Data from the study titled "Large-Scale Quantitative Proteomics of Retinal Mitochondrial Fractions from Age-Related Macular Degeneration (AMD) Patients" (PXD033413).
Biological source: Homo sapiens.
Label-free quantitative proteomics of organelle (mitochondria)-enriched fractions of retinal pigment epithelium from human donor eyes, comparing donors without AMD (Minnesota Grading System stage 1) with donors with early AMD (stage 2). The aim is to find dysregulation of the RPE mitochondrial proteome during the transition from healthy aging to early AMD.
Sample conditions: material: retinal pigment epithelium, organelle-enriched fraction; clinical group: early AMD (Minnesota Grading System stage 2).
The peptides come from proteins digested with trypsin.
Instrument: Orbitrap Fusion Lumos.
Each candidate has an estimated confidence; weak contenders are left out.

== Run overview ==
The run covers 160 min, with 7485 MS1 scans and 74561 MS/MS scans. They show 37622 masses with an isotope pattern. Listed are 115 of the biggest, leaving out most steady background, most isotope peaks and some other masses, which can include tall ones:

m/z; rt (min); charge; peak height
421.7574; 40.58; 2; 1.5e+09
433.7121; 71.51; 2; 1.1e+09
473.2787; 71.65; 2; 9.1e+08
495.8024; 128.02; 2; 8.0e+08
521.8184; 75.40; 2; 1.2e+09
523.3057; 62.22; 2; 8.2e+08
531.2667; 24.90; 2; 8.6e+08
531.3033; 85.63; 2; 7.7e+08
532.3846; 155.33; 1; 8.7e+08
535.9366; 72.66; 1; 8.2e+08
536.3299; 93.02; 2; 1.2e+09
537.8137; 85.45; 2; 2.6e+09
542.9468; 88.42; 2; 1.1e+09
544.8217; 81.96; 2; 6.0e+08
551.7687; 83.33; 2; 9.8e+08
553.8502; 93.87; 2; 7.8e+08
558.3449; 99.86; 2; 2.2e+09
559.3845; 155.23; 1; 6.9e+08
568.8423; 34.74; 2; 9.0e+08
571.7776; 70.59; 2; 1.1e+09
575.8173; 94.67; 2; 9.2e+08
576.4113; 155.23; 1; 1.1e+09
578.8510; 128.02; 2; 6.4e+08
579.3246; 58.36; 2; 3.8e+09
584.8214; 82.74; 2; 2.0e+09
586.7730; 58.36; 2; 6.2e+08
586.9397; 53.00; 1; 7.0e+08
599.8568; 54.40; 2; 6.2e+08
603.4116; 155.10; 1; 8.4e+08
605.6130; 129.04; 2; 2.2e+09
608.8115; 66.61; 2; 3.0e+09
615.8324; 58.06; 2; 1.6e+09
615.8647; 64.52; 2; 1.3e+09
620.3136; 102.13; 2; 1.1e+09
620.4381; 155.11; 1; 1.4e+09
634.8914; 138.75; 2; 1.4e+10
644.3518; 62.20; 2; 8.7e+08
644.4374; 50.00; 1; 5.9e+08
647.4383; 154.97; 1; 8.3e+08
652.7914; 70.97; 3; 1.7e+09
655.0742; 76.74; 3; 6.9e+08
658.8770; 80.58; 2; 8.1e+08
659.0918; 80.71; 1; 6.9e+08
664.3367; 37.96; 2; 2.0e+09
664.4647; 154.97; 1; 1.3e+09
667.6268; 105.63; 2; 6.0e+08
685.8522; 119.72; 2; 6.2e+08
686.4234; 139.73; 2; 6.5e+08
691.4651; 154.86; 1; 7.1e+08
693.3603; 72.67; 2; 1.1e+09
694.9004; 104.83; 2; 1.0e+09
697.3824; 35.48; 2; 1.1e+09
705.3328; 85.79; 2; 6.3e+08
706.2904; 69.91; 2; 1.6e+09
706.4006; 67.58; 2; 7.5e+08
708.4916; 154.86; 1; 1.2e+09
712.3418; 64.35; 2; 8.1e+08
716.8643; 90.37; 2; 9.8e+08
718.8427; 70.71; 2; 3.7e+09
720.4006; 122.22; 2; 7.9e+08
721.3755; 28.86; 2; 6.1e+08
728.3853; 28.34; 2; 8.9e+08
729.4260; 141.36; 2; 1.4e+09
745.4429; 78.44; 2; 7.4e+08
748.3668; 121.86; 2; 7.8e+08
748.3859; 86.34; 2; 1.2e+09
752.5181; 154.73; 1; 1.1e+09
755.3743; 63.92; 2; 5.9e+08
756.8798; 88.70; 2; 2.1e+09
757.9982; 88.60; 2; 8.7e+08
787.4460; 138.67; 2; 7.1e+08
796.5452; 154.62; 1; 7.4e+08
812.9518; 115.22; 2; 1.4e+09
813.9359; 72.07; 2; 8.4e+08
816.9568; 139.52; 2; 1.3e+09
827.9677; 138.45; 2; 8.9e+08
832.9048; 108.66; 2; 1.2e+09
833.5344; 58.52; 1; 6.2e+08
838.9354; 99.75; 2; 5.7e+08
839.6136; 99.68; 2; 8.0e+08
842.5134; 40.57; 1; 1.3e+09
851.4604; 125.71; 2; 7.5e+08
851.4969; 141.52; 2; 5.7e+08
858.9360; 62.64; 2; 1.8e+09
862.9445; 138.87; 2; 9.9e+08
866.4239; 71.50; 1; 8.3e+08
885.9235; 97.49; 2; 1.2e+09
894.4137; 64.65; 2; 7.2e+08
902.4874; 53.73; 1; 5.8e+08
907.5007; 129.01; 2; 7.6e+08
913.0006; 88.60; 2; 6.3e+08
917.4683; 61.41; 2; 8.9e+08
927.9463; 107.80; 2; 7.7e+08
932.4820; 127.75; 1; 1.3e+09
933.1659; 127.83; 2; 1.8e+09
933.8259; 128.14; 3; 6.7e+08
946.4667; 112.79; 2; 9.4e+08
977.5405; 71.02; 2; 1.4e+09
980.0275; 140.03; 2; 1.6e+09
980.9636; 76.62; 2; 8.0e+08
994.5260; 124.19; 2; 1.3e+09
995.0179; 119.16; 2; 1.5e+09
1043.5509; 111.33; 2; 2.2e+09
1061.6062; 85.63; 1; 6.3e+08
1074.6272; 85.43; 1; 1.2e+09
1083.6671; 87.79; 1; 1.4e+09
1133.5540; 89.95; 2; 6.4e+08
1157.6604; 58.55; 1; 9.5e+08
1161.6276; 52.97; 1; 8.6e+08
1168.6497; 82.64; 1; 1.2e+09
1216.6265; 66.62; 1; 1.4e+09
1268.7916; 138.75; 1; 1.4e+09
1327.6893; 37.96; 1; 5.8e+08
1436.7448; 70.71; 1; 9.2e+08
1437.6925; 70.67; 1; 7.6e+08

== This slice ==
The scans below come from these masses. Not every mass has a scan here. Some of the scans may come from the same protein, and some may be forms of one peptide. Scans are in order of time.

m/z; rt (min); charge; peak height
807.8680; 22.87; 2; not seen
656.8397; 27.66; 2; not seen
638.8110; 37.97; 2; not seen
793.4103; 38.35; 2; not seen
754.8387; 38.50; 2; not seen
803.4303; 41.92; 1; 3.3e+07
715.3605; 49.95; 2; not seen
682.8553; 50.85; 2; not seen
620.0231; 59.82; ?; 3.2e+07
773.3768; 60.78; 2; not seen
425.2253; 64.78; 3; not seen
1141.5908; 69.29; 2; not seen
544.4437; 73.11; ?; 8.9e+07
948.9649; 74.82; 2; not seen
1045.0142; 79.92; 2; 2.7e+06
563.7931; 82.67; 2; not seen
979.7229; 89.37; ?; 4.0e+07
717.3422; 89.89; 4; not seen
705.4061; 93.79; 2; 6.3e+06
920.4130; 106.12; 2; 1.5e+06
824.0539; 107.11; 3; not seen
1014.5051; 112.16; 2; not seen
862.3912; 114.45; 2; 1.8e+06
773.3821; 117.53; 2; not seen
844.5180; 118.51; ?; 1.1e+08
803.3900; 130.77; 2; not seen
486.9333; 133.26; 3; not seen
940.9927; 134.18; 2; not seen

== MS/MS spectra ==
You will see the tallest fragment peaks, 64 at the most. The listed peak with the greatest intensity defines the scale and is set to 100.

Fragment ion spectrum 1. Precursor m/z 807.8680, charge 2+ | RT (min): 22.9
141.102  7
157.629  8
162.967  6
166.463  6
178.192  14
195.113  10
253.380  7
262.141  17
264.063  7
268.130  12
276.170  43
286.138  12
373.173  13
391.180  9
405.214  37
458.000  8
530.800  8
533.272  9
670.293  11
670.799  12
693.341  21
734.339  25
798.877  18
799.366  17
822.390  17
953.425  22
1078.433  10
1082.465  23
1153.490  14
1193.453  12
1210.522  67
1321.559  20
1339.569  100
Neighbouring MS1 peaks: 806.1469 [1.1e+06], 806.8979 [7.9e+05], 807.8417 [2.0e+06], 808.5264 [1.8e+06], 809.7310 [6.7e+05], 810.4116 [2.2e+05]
Rank 1: FKEGAEMESSKEDK
Chance of being right: 0.99
Close rivals: none in contention
Protein: Nucleotide exchange factor SIL1 (SIL1, Q9H173)
Annotation: 1339.569 y(12) | 1210.522 y(11) | 276.170 b(2) | 405.214 b(3) | 734.339 y(13)++ | 1082.465 y(9) | 953.425 y(8) | 693.341 y(6) | 1321.559 y(12)-H2O | 798.877 parent-H2O++ | 262.141 y(2) | 822.390 y(7) | 799.366 parent-NH3++ | 1153.490 y(10) | 373.173 y(3)-H2O | 670.799 y(12)++ isotope | 670.293 y(12)++ | 1078.433 b(10)-H2O | 391.180 y(3) | 533.272 b(5)

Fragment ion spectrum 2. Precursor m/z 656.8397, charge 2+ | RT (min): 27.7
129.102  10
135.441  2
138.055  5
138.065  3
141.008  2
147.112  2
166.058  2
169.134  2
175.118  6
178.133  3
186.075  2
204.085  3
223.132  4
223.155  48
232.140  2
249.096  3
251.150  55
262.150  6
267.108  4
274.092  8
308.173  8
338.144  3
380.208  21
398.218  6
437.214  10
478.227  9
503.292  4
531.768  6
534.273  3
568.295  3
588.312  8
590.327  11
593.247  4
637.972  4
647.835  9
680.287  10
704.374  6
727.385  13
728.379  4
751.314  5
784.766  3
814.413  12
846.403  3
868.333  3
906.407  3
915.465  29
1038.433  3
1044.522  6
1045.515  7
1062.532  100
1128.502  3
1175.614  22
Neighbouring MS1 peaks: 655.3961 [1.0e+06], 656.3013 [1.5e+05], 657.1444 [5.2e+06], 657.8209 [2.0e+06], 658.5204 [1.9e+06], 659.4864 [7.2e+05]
Rank 1: HLFTSHSTGIGR
Chance of being right: 0.99
Close rivals: none in contention
Protein: Epoxide hydrolase 4 (EPHX4, Q8IUS5)
Annotation: 1062.532 y(10) | 251.150 b(2) | 223.155 a(2) | 915.465 y(9) | 1175.614 y(11) | 380.208 b(3)-H2O | 727.385 y(7) | 814.413 y(8) | 590.327 y(6) | 647.835 parent-H2O++ | 588.312 y(11)++ | 1045.515 y(10)-NH3 | 398.218 b(3) | 1044.522 y(10)-H2O | 175.118 y(1) | 531.768 y(10)++ | 503.292 y(5) | 568.295 b(5)-H2O | 232.140 y(2)

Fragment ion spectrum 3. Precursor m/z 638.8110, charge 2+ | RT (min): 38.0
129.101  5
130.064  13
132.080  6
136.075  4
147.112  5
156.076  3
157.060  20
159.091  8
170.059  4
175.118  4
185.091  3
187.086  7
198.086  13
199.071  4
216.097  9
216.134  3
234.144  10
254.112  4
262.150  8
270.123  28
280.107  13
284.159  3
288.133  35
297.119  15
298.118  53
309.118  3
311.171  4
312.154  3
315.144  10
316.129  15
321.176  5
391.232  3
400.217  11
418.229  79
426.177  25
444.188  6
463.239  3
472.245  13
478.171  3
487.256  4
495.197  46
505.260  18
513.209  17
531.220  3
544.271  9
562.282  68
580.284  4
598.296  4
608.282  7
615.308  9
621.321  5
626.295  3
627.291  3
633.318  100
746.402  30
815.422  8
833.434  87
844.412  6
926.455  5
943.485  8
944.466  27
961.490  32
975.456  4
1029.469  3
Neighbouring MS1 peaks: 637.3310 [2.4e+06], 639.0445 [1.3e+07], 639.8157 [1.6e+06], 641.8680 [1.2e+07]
Rank 1: EWQSLAGSPSSK
Chance of being right: 0.99
Close rivals: none in contention
Protein: Peroxisomal bifunctional enzyme (EHHADH, Q08426)
Annotation: 633.318 y(7) | 833.434 y(9) | 418.229 y(4) | 562.282 y(6) | 298.118 b(2)-H2O | 288.133 a(2) | 961.490 y(10) | 746.402 y(8) | 944.466 y(10)-NH3 | 426.177 b(3)-H2O | 505.260 y(5) | 513.209 b(4)-H2O | 316.129 b(2) | 198.086 int. QS-H2O | 472.245 y(10)-H2O++ | 400.217 y(4)-H2O | 315.144 int. WQ | 234.144 y(2) | 615.308 y(7)-H2O | 544.271 y(6)-H2O | 216.097 int. QS | 159.091 immonium W | 815.422 y(9)-H2O | 943.485 y(10)-H2O | 444.188 b(3) | 147.112 y(1) | 321.176 y(3) | 129.101 y(1)-H2O | 626.295 b(5)-H2O | 531.220 b(4) | 216.134 y(2)-H2O | 185.091 int. SP

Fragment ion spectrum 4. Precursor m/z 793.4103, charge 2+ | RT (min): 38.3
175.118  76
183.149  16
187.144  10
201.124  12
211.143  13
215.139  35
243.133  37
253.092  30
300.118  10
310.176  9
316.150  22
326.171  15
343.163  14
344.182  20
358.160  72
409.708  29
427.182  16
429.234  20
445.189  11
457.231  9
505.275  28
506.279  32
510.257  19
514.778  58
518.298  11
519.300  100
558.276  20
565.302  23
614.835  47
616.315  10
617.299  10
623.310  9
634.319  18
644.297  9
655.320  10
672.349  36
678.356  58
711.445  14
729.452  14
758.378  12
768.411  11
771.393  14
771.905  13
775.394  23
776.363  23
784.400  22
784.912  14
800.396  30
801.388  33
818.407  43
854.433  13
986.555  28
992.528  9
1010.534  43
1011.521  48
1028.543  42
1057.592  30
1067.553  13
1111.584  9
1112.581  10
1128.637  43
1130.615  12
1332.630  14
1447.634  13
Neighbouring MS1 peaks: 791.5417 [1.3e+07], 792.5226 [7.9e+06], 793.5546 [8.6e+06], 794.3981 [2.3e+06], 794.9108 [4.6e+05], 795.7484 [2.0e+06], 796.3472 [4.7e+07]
Rank 1: IEDVTPIPSDSTRR
Chance of being right: 0.99
Close rivals: none in contention
Protein: Small ribosomal subunit protein uS11 (RPS14, P62263)
Annotation: 519.300 y(4) | 175.118 y(1) | 358.160 b(3) | 514.778 y(9)++ | 1011.521 y(9)-NH3 | 614.835 y(11)++ | 1010.534 y(9)-H2O | 818.407 y(7) | 1028.543 y(9) | 243.133 b(2) | 672.349 y(12)++ | 215.139 a(2) | 801.388 y(7)-NH3 | 800.396 y(7)-H2O | 409.708 y(7)++ | 565.302 y(10)++ | 316.150 int. DVT | 784.400 parent-H2O++ | 558.276 b(5) | 429.234 a(4) | 510.257 int. PIPSD | 634.319 y(5) | 183.149 int. PI-CO | 211.143 int. PI | 201.124 int. VT | 445.189 int. EDVT | 768.411 b(7) | 1112.581 y(10)-NH3 | 655.320 b(6) | 616.315 y(5)-H2O | 300.118 int. PSD | 617.299 y(5)-NH3 | 457.231 b(4) | 644.297 int. PSDSTR | 1111.584 y(10)-H2O

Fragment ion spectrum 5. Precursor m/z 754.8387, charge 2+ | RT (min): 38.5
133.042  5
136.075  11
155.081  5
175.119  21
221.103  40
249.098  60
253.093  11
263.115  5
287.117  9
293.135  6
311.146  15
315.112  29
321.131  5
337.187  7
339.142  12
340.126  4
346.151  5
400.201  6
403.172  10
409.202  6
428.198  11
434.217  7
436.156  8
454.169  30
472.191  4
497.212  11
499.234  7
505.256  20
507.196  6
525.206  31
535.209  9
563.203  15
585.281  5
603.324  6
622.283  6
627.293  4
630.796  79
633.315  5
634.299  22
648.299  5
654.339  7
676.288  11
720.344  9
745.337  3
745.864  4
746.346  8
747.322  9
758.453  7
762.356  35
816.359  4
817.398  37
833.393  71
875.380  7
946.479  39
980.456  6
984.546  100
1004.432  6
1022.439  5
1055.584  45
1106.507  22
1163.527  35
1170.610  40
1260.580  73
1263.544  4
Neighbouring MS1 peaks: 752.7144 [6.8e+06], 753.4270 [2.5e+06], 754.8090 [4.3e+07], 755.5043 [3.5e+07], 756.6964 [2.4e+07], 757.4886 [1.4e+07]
Rank 1: [Gln->pyro-Glu]-QHPGC[Carbamidomethyl]LAQEAC[Carbamidomethyl]VR
Chance of being right: 0.99
Close rivals: none in contention
Protein: Peroxisomal bifunctional enzyme (EHHADH, Q08426)
Annotation: 630.796 y(11)++ | 1260.580 y(11) | 833.393 y(7) | 249.098 b(2) | 221.103 a(2) | 946.479 y(8) | 762.356 y(6) | 1163.527 y(10) | 315.112 int. PGC[Carbamidomethyl] | 1106.507 y(9) | 634.299 y(5) | 175.119 y(1) | 505.256 y(4) | 563.203 b(5) | 676.288 b(6) | 428.198 int. PGC[Carbamidomethyl]L | 403.172 b(4) | 535.209 a(5) | 747.322 b(7) | 499.234 int. PGC[Carbamidomethyl]LA | 434.217 y(3) | 875.380 b(8) | 622.283 y(11)-NH3++ | 1004.432 b(9) | 133.042 immonium C(cam) | 346.151 b(3) | 155.081 int. PG | 627.293 int. PGC[Carbamidomethyl]LAQ | 816.359 y(7)-NH3 | 745.337 y(6)-NH3
Likely interfering peptide: GGSHDAPENTLAAIR (2+, m/z 754.87): 339.142 b(4) | 454.169 b(5) | 525.206 b(6) | 758.453 y(7) | 984.546 y(9) | 1055.584 y(10) | 1170.610 y(11)

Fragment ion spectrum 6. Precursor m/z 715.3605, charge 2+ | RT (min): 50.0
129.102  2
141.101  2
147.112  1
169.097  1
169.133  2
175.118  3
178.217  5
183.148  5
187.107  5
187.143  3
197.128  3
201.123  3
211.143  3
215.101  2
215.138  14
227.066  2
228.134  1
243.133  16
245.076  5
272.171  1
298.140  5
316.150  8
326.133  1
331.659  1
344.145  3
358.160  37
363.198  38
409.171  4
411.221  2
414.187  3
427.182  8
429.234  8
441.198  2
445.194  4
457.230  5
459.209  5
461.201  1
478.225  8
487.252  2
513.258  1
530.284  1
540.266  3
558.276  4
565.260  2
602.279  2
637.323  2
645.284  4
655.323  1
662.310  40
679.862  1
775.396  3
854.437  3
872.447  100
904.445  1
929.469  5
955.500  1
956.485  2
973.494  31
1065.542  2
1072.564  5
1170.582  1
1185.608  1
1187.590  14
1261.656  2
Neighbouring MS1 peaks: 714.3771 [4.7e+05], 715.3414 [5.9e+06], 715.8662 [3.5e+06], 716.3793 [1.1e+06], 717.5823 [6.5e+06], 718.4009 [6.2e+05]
Compared with scan 4, the neutral mass is about 156.10 Da lighter. Shared peaks include scan 4's b(2), b(3), b(4), b(5), b(6) and y(1). Shifted by that mass, divided by the ion's charge: scan 4's y(4) to 363.198 (y(3) here), y(5) to 478.225 (y(4) here), y(7) to 662.310 (y(6) here), y(7)++ to 331.659 (y(6)++ here), y(9) to 872.447 (y(8) here).
Rank 1: IEDVTPIPSDSTR
Chance of being right: 0.99
Close rivals: none in contention
Protein: Small ribosomal subunit protein uS11 (RPS14, P62263)
Annotation: 872.447 y(8) | 662.310 y(6) | 363.198 y(3) | 358.160 b(3) | 973.494 y(9) | 243.133 b(2) | 215.138 a(2) | 1187.590 y(11) | 429.234 a(4) | 316.150 int. DVT | 478.225 y(4) | 183.148 int. PI-CO | 187.107 int. DV-CO | 1072.564 y(10) | 457.230 b(4) | 245.076 int. ED | 298.140 int. DVT-H2O | 558.276 b(5) | 645.284 y(6)-NH3 | 445.194 int. EDVT | 344.145 int. EDV | 540.266 b(5)-H2O | 775.396 y(7) | 175.118 y(1) | 211.143 int. PI | 854.437 y(8)-H2O | 201.123 int. VT | 565.260 y(5) | 215.101 int. DV | 227.066 int. ED-H2O | 637.323 b(6)-H2O | 487.252 y(9)++ | 326.133 int. EDV-H2O | 655.323 b(6) | 331.659 y(6)++ | 530.284 a(5) | 461.201 y(4)-NH3

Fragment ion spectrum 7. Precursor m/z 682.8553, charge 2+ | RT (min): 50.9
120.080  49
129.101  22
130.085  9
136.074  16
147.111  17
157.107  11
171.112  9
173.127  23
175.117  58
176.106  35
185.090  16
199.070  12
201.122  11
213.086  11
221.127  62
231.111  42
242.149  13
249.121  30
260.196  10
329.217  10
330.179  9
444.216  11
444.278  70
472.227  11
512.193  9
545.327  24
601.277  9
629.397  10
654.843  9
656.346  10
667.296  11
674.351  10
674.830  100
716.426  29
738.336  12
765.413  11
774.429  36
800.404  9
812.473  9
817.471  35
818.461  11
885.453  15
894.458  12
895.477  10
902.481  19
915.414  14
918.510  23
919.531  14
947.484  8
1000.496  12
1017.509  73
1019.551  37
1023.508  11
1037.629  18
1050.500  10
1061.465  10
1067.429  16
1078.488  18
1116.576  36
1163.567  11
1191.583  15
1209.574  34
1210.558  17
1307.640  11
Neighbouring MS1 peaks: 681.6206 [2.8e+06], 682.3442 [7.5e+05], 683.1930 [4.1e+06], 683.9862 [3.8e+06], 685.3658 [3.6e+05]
Rank 1: FTVDQTQTPSLK
Chance of being right: 0.99
Close rivals: none in contention
Protein: CLIP-associating protein 2 (CLASP2, O75122)
Annotation: 1017.509 y(9) | 444.278 y(4) | 221.127 a(2) | 120.080 immonium F | 231.111 b(2)-H2O | 774.429 y(7) | 1116.576 y(10) | 249.121 b(2) | 545.327 y(5) | 129.101 y(1)-H2O | 902.481 y(8) | 147.111 y(1) | 885.453 y(8)-NH3 | 1000.496 y(9)-NH3 | 260.196 y(2) | 329.217 y(3)-H2O | 656.346 y(6)-NH3 | 330.179 b(3)-H2O | 130.085 y(1)-NH3
Likely interfering peptide: RWEEVQSYIR (2+, m/z 683.35): 175.117 y(1) | 472.227 b(3) | 765.413 y(6) | 894.458 y(7) | 1078.488 b(8) | 1209.574 y(9)

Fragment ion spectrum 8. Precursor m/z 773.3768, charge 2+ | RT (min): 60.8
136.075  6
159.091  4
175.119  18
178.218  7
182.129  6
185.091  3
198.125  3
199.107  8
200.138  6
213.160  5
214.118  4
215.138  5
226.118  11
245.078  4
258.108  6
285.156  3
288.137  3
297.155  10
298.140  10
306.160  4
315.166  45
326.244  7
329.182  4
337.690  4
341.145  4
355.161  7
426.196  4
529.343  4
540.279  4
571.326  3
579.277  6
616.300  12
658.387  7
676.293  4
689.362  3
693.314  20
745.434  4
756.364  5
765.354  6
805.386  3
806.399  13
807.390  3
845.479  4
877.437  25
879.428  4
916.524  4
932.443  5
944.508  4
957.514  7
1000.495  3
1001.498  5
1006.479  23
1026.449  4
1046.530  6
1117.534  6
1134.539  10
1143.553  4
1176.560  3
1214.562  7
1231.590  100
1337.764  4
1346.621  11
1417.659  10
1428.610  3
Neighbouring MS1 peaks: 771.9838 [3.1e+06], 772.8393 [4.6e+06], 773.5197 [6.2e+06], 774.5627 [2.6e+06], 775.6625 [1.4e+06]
Rank 1: KADPQEAINC[Carbamidomethyl]LMR
Chance of being right: 0.99
Close rivals: none in contention
Protein: Alpha-soluble NSF attachment protein (NAPA, P54920)
Annotation: 1231.590 y(10) | 315.166 b(3) | 877.437 y(7) | 1006.479 y(8) | 693.314 y(5) | 175.119 y(1) | 806.399 y(6) | 616.300 y(10)++ | 226.118 int. PQ | 1346.621 y(11) | 1417.659 y(12) | 298.140 b(3)-NH3 | 297.155 b(3)-H2O | 1134.539 y(9) | 355.161 int. PQE | 1214.562 y(10)-NH3 | 200.138 b(2) | 579.277 y(4) | 258.108 int. QE | 182.129 b(2)-H2O | 426.196 int. PQEA | 306.160 y(2) | 540.279 b(5) | 341.145 int. DPQ | 676.293 y(5)-NH3 | 198.125 int. PQ-CO

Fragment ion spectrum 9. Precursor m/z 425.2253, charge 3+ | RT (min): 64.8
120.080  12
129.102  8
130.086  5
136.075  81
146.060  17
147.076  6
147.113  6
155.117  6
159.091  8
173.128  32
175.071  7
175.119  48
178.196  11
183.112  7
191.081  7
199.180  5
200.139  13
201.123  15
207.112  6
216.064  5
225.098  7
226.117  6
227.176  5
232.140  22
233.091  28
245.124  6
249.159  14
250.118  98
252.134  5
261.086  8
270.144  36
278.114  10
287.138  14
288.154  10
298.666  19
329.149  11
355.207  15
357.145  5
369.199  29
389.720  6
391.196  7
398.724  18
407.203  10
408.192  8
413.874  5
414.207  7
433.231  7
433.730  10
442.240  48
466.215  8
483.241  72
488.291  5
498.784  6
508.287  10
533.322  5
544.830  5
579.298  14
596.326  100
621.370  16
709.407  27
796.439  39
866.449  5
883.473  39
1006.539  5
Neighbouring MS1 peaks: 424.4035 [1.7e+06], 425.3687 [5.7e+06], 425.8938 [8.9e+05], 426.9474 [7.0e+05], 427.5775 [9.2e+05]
Rank 1: NYLSSILNHGR
Chance of being right: 0.99
Close rivals: none in contention
Protein: Tetratricopeptide repeat protein 7A (TTC7A, Q9ULT0)
Annotation: 596.326 y(5) | 250.118 a(2) | 136.075 immonium Y | 483.241 y(4) | 175.119 y(1) | 442.240 y(8)++ | 796.439 y(7) | 883.473 y(8) | 270.144 int. LSS-H2O | 173.128 int. LS-CO | 369.199 y(3) | 709.407 y(6) | 232.140 y(2) | 298.666 y(5)++ | 398.724 y(7)++ | 201.123 int. LS | 355.207 y(6)++ | 579.298 y(5)-NH3 | 288.154 int. LSS | 278.114 b(2) | 433.730 y(8)-NH3++ | 466.215 y(4)-NH3 | 261.086 b(2)-NH3 | 391.196 b(3) | 183.112 int. LS-H2O | 433.231 y(8)-H2O++ | 175.071 int. SS | 147.076 int. SS-CO | 389.720 y(7)-H2O++ | 498.784 y(9)++ | 866.449 y(8)-NH3 | 199.180 int. IL-CO | 227.176 int. IL

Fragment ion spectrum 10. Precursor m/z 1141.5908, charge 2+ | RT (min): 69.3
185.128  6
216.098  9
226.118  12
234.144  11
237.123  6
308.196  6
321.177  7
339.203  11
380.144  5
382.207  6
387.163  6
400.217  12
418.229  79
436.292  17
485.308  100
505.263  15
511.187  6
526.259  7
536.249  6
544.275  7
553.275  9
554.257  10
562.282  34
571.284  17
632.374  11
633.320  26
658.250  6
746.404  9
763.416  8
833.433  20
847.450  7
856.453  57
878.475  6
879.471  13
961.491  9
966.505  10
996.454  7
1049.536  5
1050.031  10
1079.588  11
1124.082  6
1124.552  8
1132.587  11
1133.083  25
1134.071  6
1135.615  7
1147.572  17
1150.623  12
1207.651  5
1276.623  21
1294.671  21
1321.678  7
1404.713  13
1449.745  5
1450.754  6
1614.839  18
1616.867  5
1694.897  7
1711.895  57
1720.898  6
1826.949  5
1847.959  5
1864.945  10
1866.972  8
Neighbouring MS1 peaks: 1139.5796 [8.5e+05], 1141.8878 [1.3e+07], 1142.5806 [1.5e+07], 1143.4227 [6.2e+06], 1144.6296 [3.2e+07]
Relative to scan 3, the neutral mass is about 1005.56 Da heavier. Recurring here: scan 3's y(3), y(4), y(5), y(6), y(7), y(8), y(9) and y(10). Moved by the same mass: that scan's b(2) to 1321.678 (b(12) here), b(3) to 1449.745 (b(13) here).
Rank 1: LASQGNPPLKEWQSLAGSPSSK
Chance of being right: 0.99
Close rivals: none in contention
Protein: Peroxisomal bifunctional enzyme (EHHADH, Q08426)
Annotation: 418.229 y(4) | 856.453 y(16)++ | 1711.895 y(16) | 562.282 y(6) | 633.320 y(7) | 1133.083 parent-NH3++ | 1276.623 y(12) | 833.433 y(9) | 1614.839 y(15) | 436.292 int. PPLK | 1147.572 y(11) | 571.284 b(6) | 505.263 y(5) | 1404.713 y(13) | 400.217 b(4) | 234.144 y(2) | 1132.587 parent-H2O++ | 1864.945 b(18) | 1050.031 y(20)++ isotope | 554.257 b(6)-NH3 | 961.491 y(10) | 746.404 y(8) | 553.275 b(6)-H2O | 216.098 int. SQ | 1135.615 b(11) | 321.177 y(3) | 847.450 y(16)-H2O++ | 1321.678 b(12) | 544.275 y(6)-H2O | 1720.898 b(16) | 382.207 b(4)-H2O | 185.128 b(2) | 878.475 b(9) | 387.163 int. SQGN | 308.196 int. PPL | 1450.754 b(13) isotope | 1449.745 b(13) | 1049.536 y(20)++

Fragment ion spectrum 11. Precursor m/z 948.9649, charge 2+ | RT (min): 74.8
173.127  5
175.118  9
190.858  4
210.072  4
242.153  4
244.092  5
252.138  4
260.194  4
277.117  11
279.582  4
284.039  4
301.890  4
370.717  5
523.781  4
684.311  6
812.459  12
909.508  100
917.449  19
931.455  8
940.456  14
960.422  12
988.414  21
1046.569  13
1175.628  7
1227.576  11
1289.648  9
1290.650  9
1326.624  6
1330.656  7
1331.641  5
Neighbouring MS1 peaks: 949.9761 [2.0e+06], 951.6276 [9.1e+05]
Rank 1: FELSMNEHPPQGEILR
Chance of being right: 0.99
Close rivals: none in contention
Protein: Cadherin-related family member 1 (CDHR1, Q96JP9)
Annotation: 909.508 y(8) | 988.414 b(8) | 940.456 parent-NH3++ | 1046.569 y(9) | 960.422 a(8) | 812.459 y(7) | 277.117 b(2) | 1290.650 y(11) isotope | 1289.648 y(11) | 175.118 y(1) | 244.092 int. NE

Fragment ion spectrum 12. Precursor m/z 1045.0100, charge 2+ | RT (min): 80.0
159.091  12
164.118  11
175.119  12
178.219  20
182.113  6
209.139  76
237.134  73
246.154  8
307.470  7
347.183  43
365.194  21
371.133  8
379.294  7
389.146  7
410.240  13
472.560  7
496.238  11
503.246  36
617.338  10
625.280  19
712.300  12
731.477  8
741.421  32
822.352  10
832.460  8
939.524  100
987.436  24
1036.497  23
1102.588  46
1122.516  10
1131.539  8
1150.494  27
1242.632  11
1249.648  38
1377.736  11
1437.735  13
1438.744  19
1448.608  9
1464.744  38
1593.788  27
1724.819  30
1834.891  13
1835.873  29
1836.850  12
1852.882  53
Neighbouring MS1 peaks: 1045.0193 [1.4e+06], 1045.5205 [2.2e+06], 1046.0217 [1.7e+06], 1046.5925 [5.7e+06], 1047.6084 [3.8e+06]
Rank 1: HVQMESQFYPTPNEIIR
Chance of being right: 0.99
Close rivals: none in contention
Protein: Hexokinase HKDC1 (HKDC1, Q2TB90)
Annotation: 939.524 y(8) | 209.139 a(2) | 237.134 b(2) | 1852.882 y(15) | 1102.588 y(9) | 347.183 b(3)-H2O | 1464.744 y(12) | 1249.648 y(10) | 741.421 y(6) | 1724.819 y(14) | 1835.873 y(15)-NH3 | 1593.788 y(13) | 1150.494 b(9) | 987.436 b(8) | 1036.497 parent-NH3++ | 365.194 b(3) | 625.280 b(5) | 1834.891 y(15)-H2O | 712.300 b(6) | 175.119 y(1) | 1377.736 y(11) | 496.238 b(4) | 822.352 b(7)-H2O | 389.146 int. QME

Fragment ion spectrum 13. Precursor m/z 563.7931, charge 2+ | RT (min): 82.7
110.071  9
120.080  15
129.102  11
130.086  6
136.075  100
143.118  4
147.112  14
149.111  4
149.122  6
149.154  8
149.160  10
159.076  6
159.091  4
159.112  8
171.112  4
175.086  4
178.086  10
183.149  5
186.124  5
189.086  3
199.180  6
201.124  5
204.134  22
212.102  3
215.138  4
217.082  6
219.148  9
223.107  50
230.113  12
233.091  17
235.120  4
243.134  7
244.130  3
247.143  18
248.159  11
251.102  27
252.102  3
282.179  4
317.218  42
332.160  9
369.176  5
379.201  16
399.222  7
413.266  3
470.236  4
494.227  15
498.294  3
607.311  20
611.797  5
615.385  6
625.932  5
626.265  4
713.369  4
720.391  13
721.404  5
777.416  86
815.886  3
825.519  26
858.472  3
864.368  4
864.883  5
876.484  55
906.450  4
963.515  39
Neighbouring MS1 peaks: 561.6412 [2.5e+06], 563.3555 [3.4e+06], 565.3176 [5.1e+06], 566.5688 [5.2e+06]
Rank 1: YSVGLLDMTK
Chance of being right: 0.99
Close rivals: none in contention
Protein: Rod cGMP-specific 3',5'-cyclic phosphodiesterase subunit beta (PDE6B, P35913) (or a close relative)
Annotation: 136.075 immonium Y | 777.416 y(7) | 876.484 y(8) | 223.107 a(2) | 963.515 y(9) | 251.102 b(2) | 607.311 y(5) | 233.091 b(2)-H2O | 379.201 y(3) | 494.227 y(4) | 147.112 y(1) | 720.391 y(6) | 129.102 y(1)-H2O | 248.159 y(2) | 332.160 b(3)-H2O | 399.222 int. GLLD | 130.086 y(1)-NH3 | 171.112 int. GL | 143.118 int. GL-CO | 858.472 y(8)-H2O | 244.130 int. SVG

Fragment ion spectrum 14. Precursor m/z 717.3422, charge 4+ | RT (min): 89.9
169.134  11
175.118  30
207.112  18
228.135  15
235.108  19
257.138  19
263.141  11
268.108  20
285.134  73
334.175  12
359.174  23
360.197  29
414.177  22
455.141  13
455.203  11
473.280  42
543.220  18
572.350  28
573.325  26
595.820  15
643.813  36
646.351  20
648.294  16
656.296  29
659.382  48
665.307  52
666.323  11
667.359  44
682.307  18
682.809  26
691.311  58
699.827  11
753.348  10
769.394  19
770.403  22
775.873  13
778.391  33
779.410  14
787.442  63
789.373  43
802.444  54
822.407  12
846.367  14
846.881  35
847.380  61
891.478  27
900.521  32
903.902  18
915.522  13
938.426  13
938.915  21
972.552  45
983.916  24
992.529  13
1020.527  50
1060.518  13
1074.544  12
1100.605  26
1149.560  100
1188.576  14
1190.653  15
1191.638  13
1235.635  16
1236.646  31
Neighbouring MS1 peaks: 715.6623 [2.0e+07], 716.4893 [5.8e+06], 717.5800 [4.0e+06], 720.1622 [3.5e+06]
Rank 1: RYDRPQDSEFSPVDNC[Carbamidomethyl]LQSVLGQR
Chance of being right: 0.90
Close rivals: none in contention
Protein: Striatin-interacting protein 2 (STRIP2, Q9ULQ0)
Annotation: 787.442 y(7) | 847.380 b(14)++ isotope | 691.311 b(11)++ | 659.382 y(6) | 789.373 b(13)++ | 473.280 y(4) | 846.881 b(14)++ | 900.521 y(8) | 175.118 y(1) | 360.197 y(3) | 572.350 y(5) | 682.809 b(11)-H2O++ isotope | 983.916 b(16)++ | 770.403 y(7)-NH3 | 903.902 b(15)++ | 682.307 b(11)-H2O++

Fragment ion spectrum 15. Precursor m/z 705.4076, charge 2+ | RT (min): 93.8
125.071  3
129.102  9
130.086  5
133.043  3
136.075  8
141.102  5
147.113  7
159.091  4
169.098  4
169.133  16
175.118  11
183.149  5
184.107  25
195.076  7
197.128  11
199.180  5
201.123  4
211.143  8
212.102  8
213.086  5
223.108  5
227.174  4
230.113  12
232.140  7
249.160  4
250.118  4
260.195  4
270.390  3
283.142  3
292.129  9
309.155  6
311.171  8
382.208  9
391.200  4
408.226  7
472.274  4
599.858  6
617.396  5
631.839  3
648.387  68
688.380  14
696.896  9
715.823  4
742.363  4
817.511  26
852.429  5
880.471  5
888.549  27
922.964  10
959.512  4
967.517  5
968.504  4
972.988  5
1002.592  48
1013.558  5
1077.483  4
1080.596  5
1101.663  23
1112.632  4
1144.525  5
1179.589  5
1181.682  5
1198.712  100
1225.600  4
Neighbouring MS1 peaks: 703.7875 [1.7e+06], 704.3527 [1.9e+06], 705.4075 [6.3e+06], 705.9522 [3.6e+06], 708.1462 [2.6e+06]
Rank 1: no reliable match

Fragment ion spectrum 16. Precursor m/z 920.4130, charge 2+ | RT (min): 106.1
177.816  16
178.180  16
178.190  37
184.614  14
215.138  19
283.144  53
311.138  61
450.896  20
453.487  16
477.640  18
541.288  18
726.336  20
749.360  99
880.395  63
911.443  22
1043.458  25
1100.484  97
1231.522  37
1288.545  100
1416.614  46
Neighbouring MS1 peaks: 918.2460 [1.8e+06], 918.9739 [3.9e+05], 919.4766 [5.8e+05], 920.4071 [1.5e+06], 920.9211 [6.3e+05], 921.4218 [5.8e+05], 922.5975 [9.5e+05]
Rank 1: YFLQGMGYMPSASMTR
Chance of being right: 0.99
Close rivals: none in contention
Protein: Isoform 2 of Protein NDRG4 (NDRG4, Q9ULP0-2) (or a close relative)
Annotation: 1288.545 y(12) | 749.360 y(7) | 1100.484 y(10) | 880.395 y(8) | 311.138 b(2) | 283.144 a(2) | 1416.614 y(13) | 1231.522 y(11) | 1043.458 y(9)

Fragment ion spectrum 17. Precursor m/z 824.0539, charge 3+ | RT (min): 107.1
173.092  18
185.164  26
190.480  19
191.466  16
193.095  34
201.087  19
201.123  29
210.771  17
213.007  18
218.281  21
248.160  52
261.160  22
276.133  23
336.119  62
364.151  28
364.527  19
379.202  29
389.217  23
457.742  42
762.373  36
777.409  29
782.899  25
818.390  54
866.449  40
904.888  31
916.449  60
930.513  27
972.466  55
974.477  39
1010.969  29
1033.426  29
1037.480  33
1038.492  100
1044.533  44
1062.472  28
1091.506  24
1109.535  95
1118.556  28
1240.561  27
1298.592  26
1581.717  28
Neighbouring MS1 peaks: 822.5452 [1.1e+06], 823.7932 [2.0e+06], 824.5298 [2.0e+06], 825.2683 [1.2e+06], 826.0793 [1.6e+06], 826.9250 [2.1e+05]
Rank 1: EAYFQHMSGLSTGFHDVLAMTK
Chance of being right: 0.90
Close rivals: none in contention
Protein: Proton-coupled zinc antiporter SLC30A5 (SLC30A5, Q8TAD4)
Annotation: 916.449 y(17)++ | 818.390 parent-NH3+++ | 248.160 y(2) | 1044.533 y(9)-NH3 | 457.742 y(8)++ | 1037.480 b(19)-H2O++ | 904.888 b(16)++ | 777.409 y(7) | 1033.426 b(9)-H2O | 379.202 y(3) | 1010.969 b(18)++ | 1118.556 y(10) | 364.151 b(3) | 389.217 y(7)++ | 201.087 b(2) | 173.092 a(2)

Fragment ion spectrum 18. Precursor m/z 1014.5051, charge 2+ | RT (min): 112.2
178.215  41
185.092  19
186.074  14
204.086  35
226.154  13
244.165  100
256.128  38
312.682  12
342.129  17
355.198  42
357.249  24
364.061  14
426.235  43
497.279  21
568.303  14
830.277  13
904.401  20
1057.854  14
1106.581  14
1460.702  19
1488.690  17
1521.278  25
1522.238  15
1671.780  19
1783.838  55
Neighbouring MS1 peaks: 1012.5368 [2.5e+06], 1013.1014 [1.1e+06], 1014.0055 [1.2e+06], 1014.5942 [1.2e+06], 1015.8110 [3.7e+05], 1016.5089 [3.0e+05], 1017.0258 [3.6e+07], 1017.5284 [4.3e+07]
Rank 1: YNPKYSVANDTGFVDIPK
Chance of being right: 0.60
Close rivals: none in contention
Protein: Procathepsin L (CTSL, P07711), if the peptide is right
Annotation: 244.165 y(2) | 357.249 y(3) | 1671.780 b(15) | 226.154 y(2)-H2O

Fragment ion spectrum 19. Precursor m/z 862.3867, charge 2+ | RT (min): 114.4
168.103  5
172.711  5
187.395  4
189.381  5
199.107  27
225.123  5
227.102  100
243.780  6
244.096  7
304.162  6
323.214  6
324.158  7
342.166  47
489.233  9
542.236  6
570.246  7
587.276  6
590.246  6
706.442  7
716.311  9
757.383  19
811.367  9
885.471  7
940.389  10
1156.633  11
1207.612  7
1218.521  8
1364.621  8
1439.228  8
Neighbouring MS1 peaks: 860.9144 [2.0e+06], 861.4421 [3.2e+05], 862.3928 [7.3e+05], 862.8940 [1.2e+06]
Rank 1: QETEVELYNEFPEP
Chance of being right: 0.90
Close rivals: none in contention
Protein: Ras-related protein Rab-7a (RAB7A, P51149)
Annotation: 227.102 y(2)-H2O | 342.166 y(3) | 716.311 b(6) | 489.233 y(4) | 1364.621 b(11)-H2O | 1218.521 b(10)-NH3 | 570.246 b(5)-NH3 | 324.158 y(3)-H2O | 587.276 b(5)

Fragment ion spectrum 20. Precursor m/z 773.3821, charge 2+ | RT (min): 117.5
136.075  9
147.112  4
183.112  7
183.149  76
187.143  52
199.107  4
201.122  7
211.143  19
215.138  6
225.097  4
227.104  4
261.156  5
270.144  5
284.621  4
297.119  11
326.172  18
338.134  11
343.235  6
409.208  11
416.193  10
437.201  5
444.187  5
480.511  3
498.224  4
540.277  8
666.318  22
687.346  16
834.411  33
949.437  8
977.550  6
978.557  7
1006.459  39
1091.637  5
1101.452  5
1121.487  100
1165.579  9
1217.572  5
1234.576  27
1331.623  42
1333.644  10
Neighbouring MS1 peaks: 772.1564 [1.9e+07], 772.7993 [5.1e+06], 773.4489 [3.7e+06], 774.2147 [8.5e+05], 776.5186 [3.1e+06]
Rank 1: TIPIDGDFFSYTR[Methyl]
Chance of being right: 0.85
Close rivals: none in contention
Protein: Aldehyde dehydrogenase, mitochondrial (ALDH2, P05091)
Annotation: 1121.487 y(9) | 183.149 int. IP-CO | 187.143 a(2) | 1331.623 y(11) | 1006.459 y(8) | 834.411 y(6) | 1234.576 y(10) | 666.318 y(11)++ | 211.143 int. IP | 326.172 int. PID | 687.346 y(5) | 136.075 immonium Y | 949.437 y(7) | 540.277 y(4) | 215.138 b(2)

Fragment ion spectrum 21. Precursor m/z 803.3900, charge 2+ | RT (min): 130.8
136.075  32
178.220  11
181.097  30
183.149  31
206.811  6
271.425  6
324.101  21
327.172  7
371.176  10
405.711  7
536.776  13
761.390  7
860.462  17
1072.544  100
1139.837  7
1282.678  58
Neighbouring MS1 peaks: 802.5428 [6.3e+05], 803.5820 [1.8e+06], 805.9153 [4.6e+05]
Rank 1: YC[Carbamidomethyl]PIPDVLC[Carbamidomethyl]E[Methyl]LGR
Chance of being right: 0.25
Close rivals: YC[Carbamidomethyl]PIPDVLC[Carbamidomethyl]ELGR[Methyl] (prob. 0.10)
Localization is not certain.
Protein: Peroxisomal bifunctional enzyme (EHHADH, Q08426), if the peptide is right
Annotation, assuming the first: 1072.544 y(9) | 1282.678 y(11) | 136.075 immonium Y | 324.101 b(2) | 860.462 y(7) | 536.776 y(9)++ | 371.176 int. C[Carbamidomethyl]PI | 761.390 y(6)

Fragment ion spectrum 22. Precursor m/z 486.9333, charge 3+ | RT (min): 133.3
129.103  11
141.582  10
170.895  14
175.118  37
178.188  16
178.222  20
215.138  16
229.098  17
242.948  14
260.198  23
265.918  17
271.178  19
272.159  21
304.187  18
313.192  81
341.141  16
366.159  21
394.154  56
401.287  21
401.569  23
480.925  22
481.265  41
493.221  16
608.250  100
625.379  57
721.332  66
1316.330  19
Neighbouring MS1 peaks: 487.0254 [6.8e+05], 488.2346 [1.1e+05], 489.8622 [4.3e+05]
Rank 1: C[Pyro-carbamidomethyl]LHVDLLHSILR
Chance of being right: 0.70
Close rivals: none in contention
Protein: Multidrug resistance-associated protein 1 (ABCC1, P33527), if the peptide is right
Annotation: 608.250 b(5) | 313.192 y(5)++ | 721.332 b(6) | 625.379 y(5) | 394.154 b(3) | 175.118 y(1) | 401.569 y(10)+++ | 366.159 a(3) | 401.287 y(3) | 271.178 y(2)-NH3 | 304.187 y(5)-H2O++ | 229.098 a(2) | 493.221 b(4)

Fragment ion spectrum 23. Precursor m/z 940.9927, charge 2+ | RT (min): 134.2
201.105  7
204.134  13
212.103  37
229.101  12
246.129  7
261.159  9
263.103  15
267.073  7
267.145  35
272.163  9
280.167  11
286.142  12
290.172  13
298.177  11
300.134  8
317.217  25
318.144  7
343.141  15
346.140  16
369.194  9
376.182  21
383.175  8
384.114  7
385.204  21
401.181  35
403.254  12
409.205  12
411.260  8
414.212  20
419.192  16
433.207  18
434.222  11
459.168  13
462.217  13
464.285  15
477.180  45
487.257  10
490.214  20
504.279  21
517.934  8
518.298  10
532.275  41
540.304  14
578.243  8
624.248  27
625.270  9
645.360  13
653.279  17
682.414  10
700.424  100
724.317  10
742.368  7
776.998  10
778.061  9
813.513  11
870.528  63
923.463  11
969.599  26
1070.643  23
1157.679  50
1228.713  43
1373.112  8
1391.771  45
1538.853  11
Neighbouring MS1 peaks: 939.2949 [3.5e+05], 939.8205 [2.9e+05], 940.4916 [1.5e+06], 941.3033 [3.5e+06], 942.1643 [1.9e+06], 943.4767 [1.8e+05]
Rank 1: GGPMFYASTVGLPTVLE[Methyl]K
Chance of being right: 0.85
Close rivals: none in contention
Protein: Peroxisomal bifunctional enzyme (EHHADH, Q08426)
Annotation: 700.424 y(6) | 870.528 y(8) | 1157.679 y(11) | 1391.771 y(13) | 1228.713 y(12) | 212.103 b(3) | 969.599 y(9) | 1070.643 y(10) | 490.214 b(5) | 653.279 b(6) | 343.141 b(4) | 290.172 y(2) | 462.217 a(5) | 229.101 int. PM | 403.254 y(3) | 298.177 int. PTV | 280.167 int. PTV-H2O | 813.513 y(7) | 1538.853 y(14) | 724.317 b(7) | 682.414 y(6)-H2O | 272.163 y(2)-H2O | 411.260 int. LPTV | 201.105 int. PM-CO

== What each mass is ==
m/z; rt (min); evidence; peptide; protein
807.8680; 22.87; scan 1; FKEGAEMESSKEDK; SIL1
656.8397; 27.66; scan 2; HLFTSHSTGIGR; EPHX4
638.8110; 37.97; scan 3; EWQSLAGSPSSK; EHHADH
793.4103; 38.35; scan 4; IEDVTPIPSDSTRR; RPS14
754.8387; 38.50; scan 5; [Gln->pyro-Glu]-QHPGC[Carbamidomethyl]LAQEAC[Carbamidomethyl]VR; EHHADH
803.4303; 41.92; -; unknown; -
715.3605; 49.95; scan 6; IEDVTPIPSDSTR; RPS14
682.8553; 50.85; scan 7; FTVDQTQTPSLK; CLASP2
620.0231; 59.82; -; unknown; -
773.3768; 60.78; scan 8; KADPQEAINC[Carbamidomethyl]LMR; NAPA
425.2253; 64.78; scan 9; NYLSSILNHGR; TTC7A
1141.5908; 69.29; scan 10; LASQGNPPLKEWQSLAGSPSSK; EHHADH
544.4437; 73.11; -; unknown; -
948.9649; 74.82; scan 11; FELSMNEHPPQGEILR; CDHR1
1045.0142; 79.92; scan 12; HVQMESQFYPTPNEIIR; HKDC1
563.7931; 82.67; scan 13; YSVGLLDMTK; PDE6B (or a close relative)
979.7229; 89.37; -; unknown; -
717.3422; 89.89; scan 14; RYDRPQDSEFSPVDNC[Carbamidomethyl]LQSVLGQR; STRIP2
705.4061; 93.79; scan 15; unknown; -
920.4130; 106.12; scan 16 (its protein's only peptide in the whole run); YFLQGMGYMPSASMTR; NDRG4 (or a close relative) (rests on one peptide)
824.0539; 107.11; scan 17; EAYFQHMSGLSTGFHDVLAMTK; SLC30A5
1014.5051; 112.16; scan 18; YNPKYSVANDTGFVDIPK (uncertain); CTSL, if the peptide is right
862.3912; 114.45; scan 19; QETEVELYNEFPEP; RAB7A
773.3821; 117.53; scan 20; TIPIDGDFFSYTR[Methyl]; ALDH2
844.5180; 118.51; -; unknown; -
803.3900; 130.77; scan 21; YC[Carbamidomethyl]PIPDVLC[Carbamidomethyl]E[Methyl]LGR (only a guess); EHHADH, if the peptide is right
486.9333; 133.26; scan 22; C[Pyro-carbamidomethyl]LHVDLLHSILR (uncertain); ABCC1, if the peptide is right
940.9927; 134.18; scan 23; GGPMFYASTVGLPTVLE[Methyl]K; EHHADH

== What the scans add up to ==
- Scans 3, 5, 10 and 23: 4 peptides of Peroxisomal bifunctional enzyme (EHHADH, Q08426). These scans cover residues 223-235, 661-678 and 701-722 of its 723 residues. Scan 21 may belong here too.
- Scans 4 and 6: 2 peptides of Small ribosomal subunit protein uS11 (RPS14, P62263). These scans cover residues 129-142 of its 151 residues.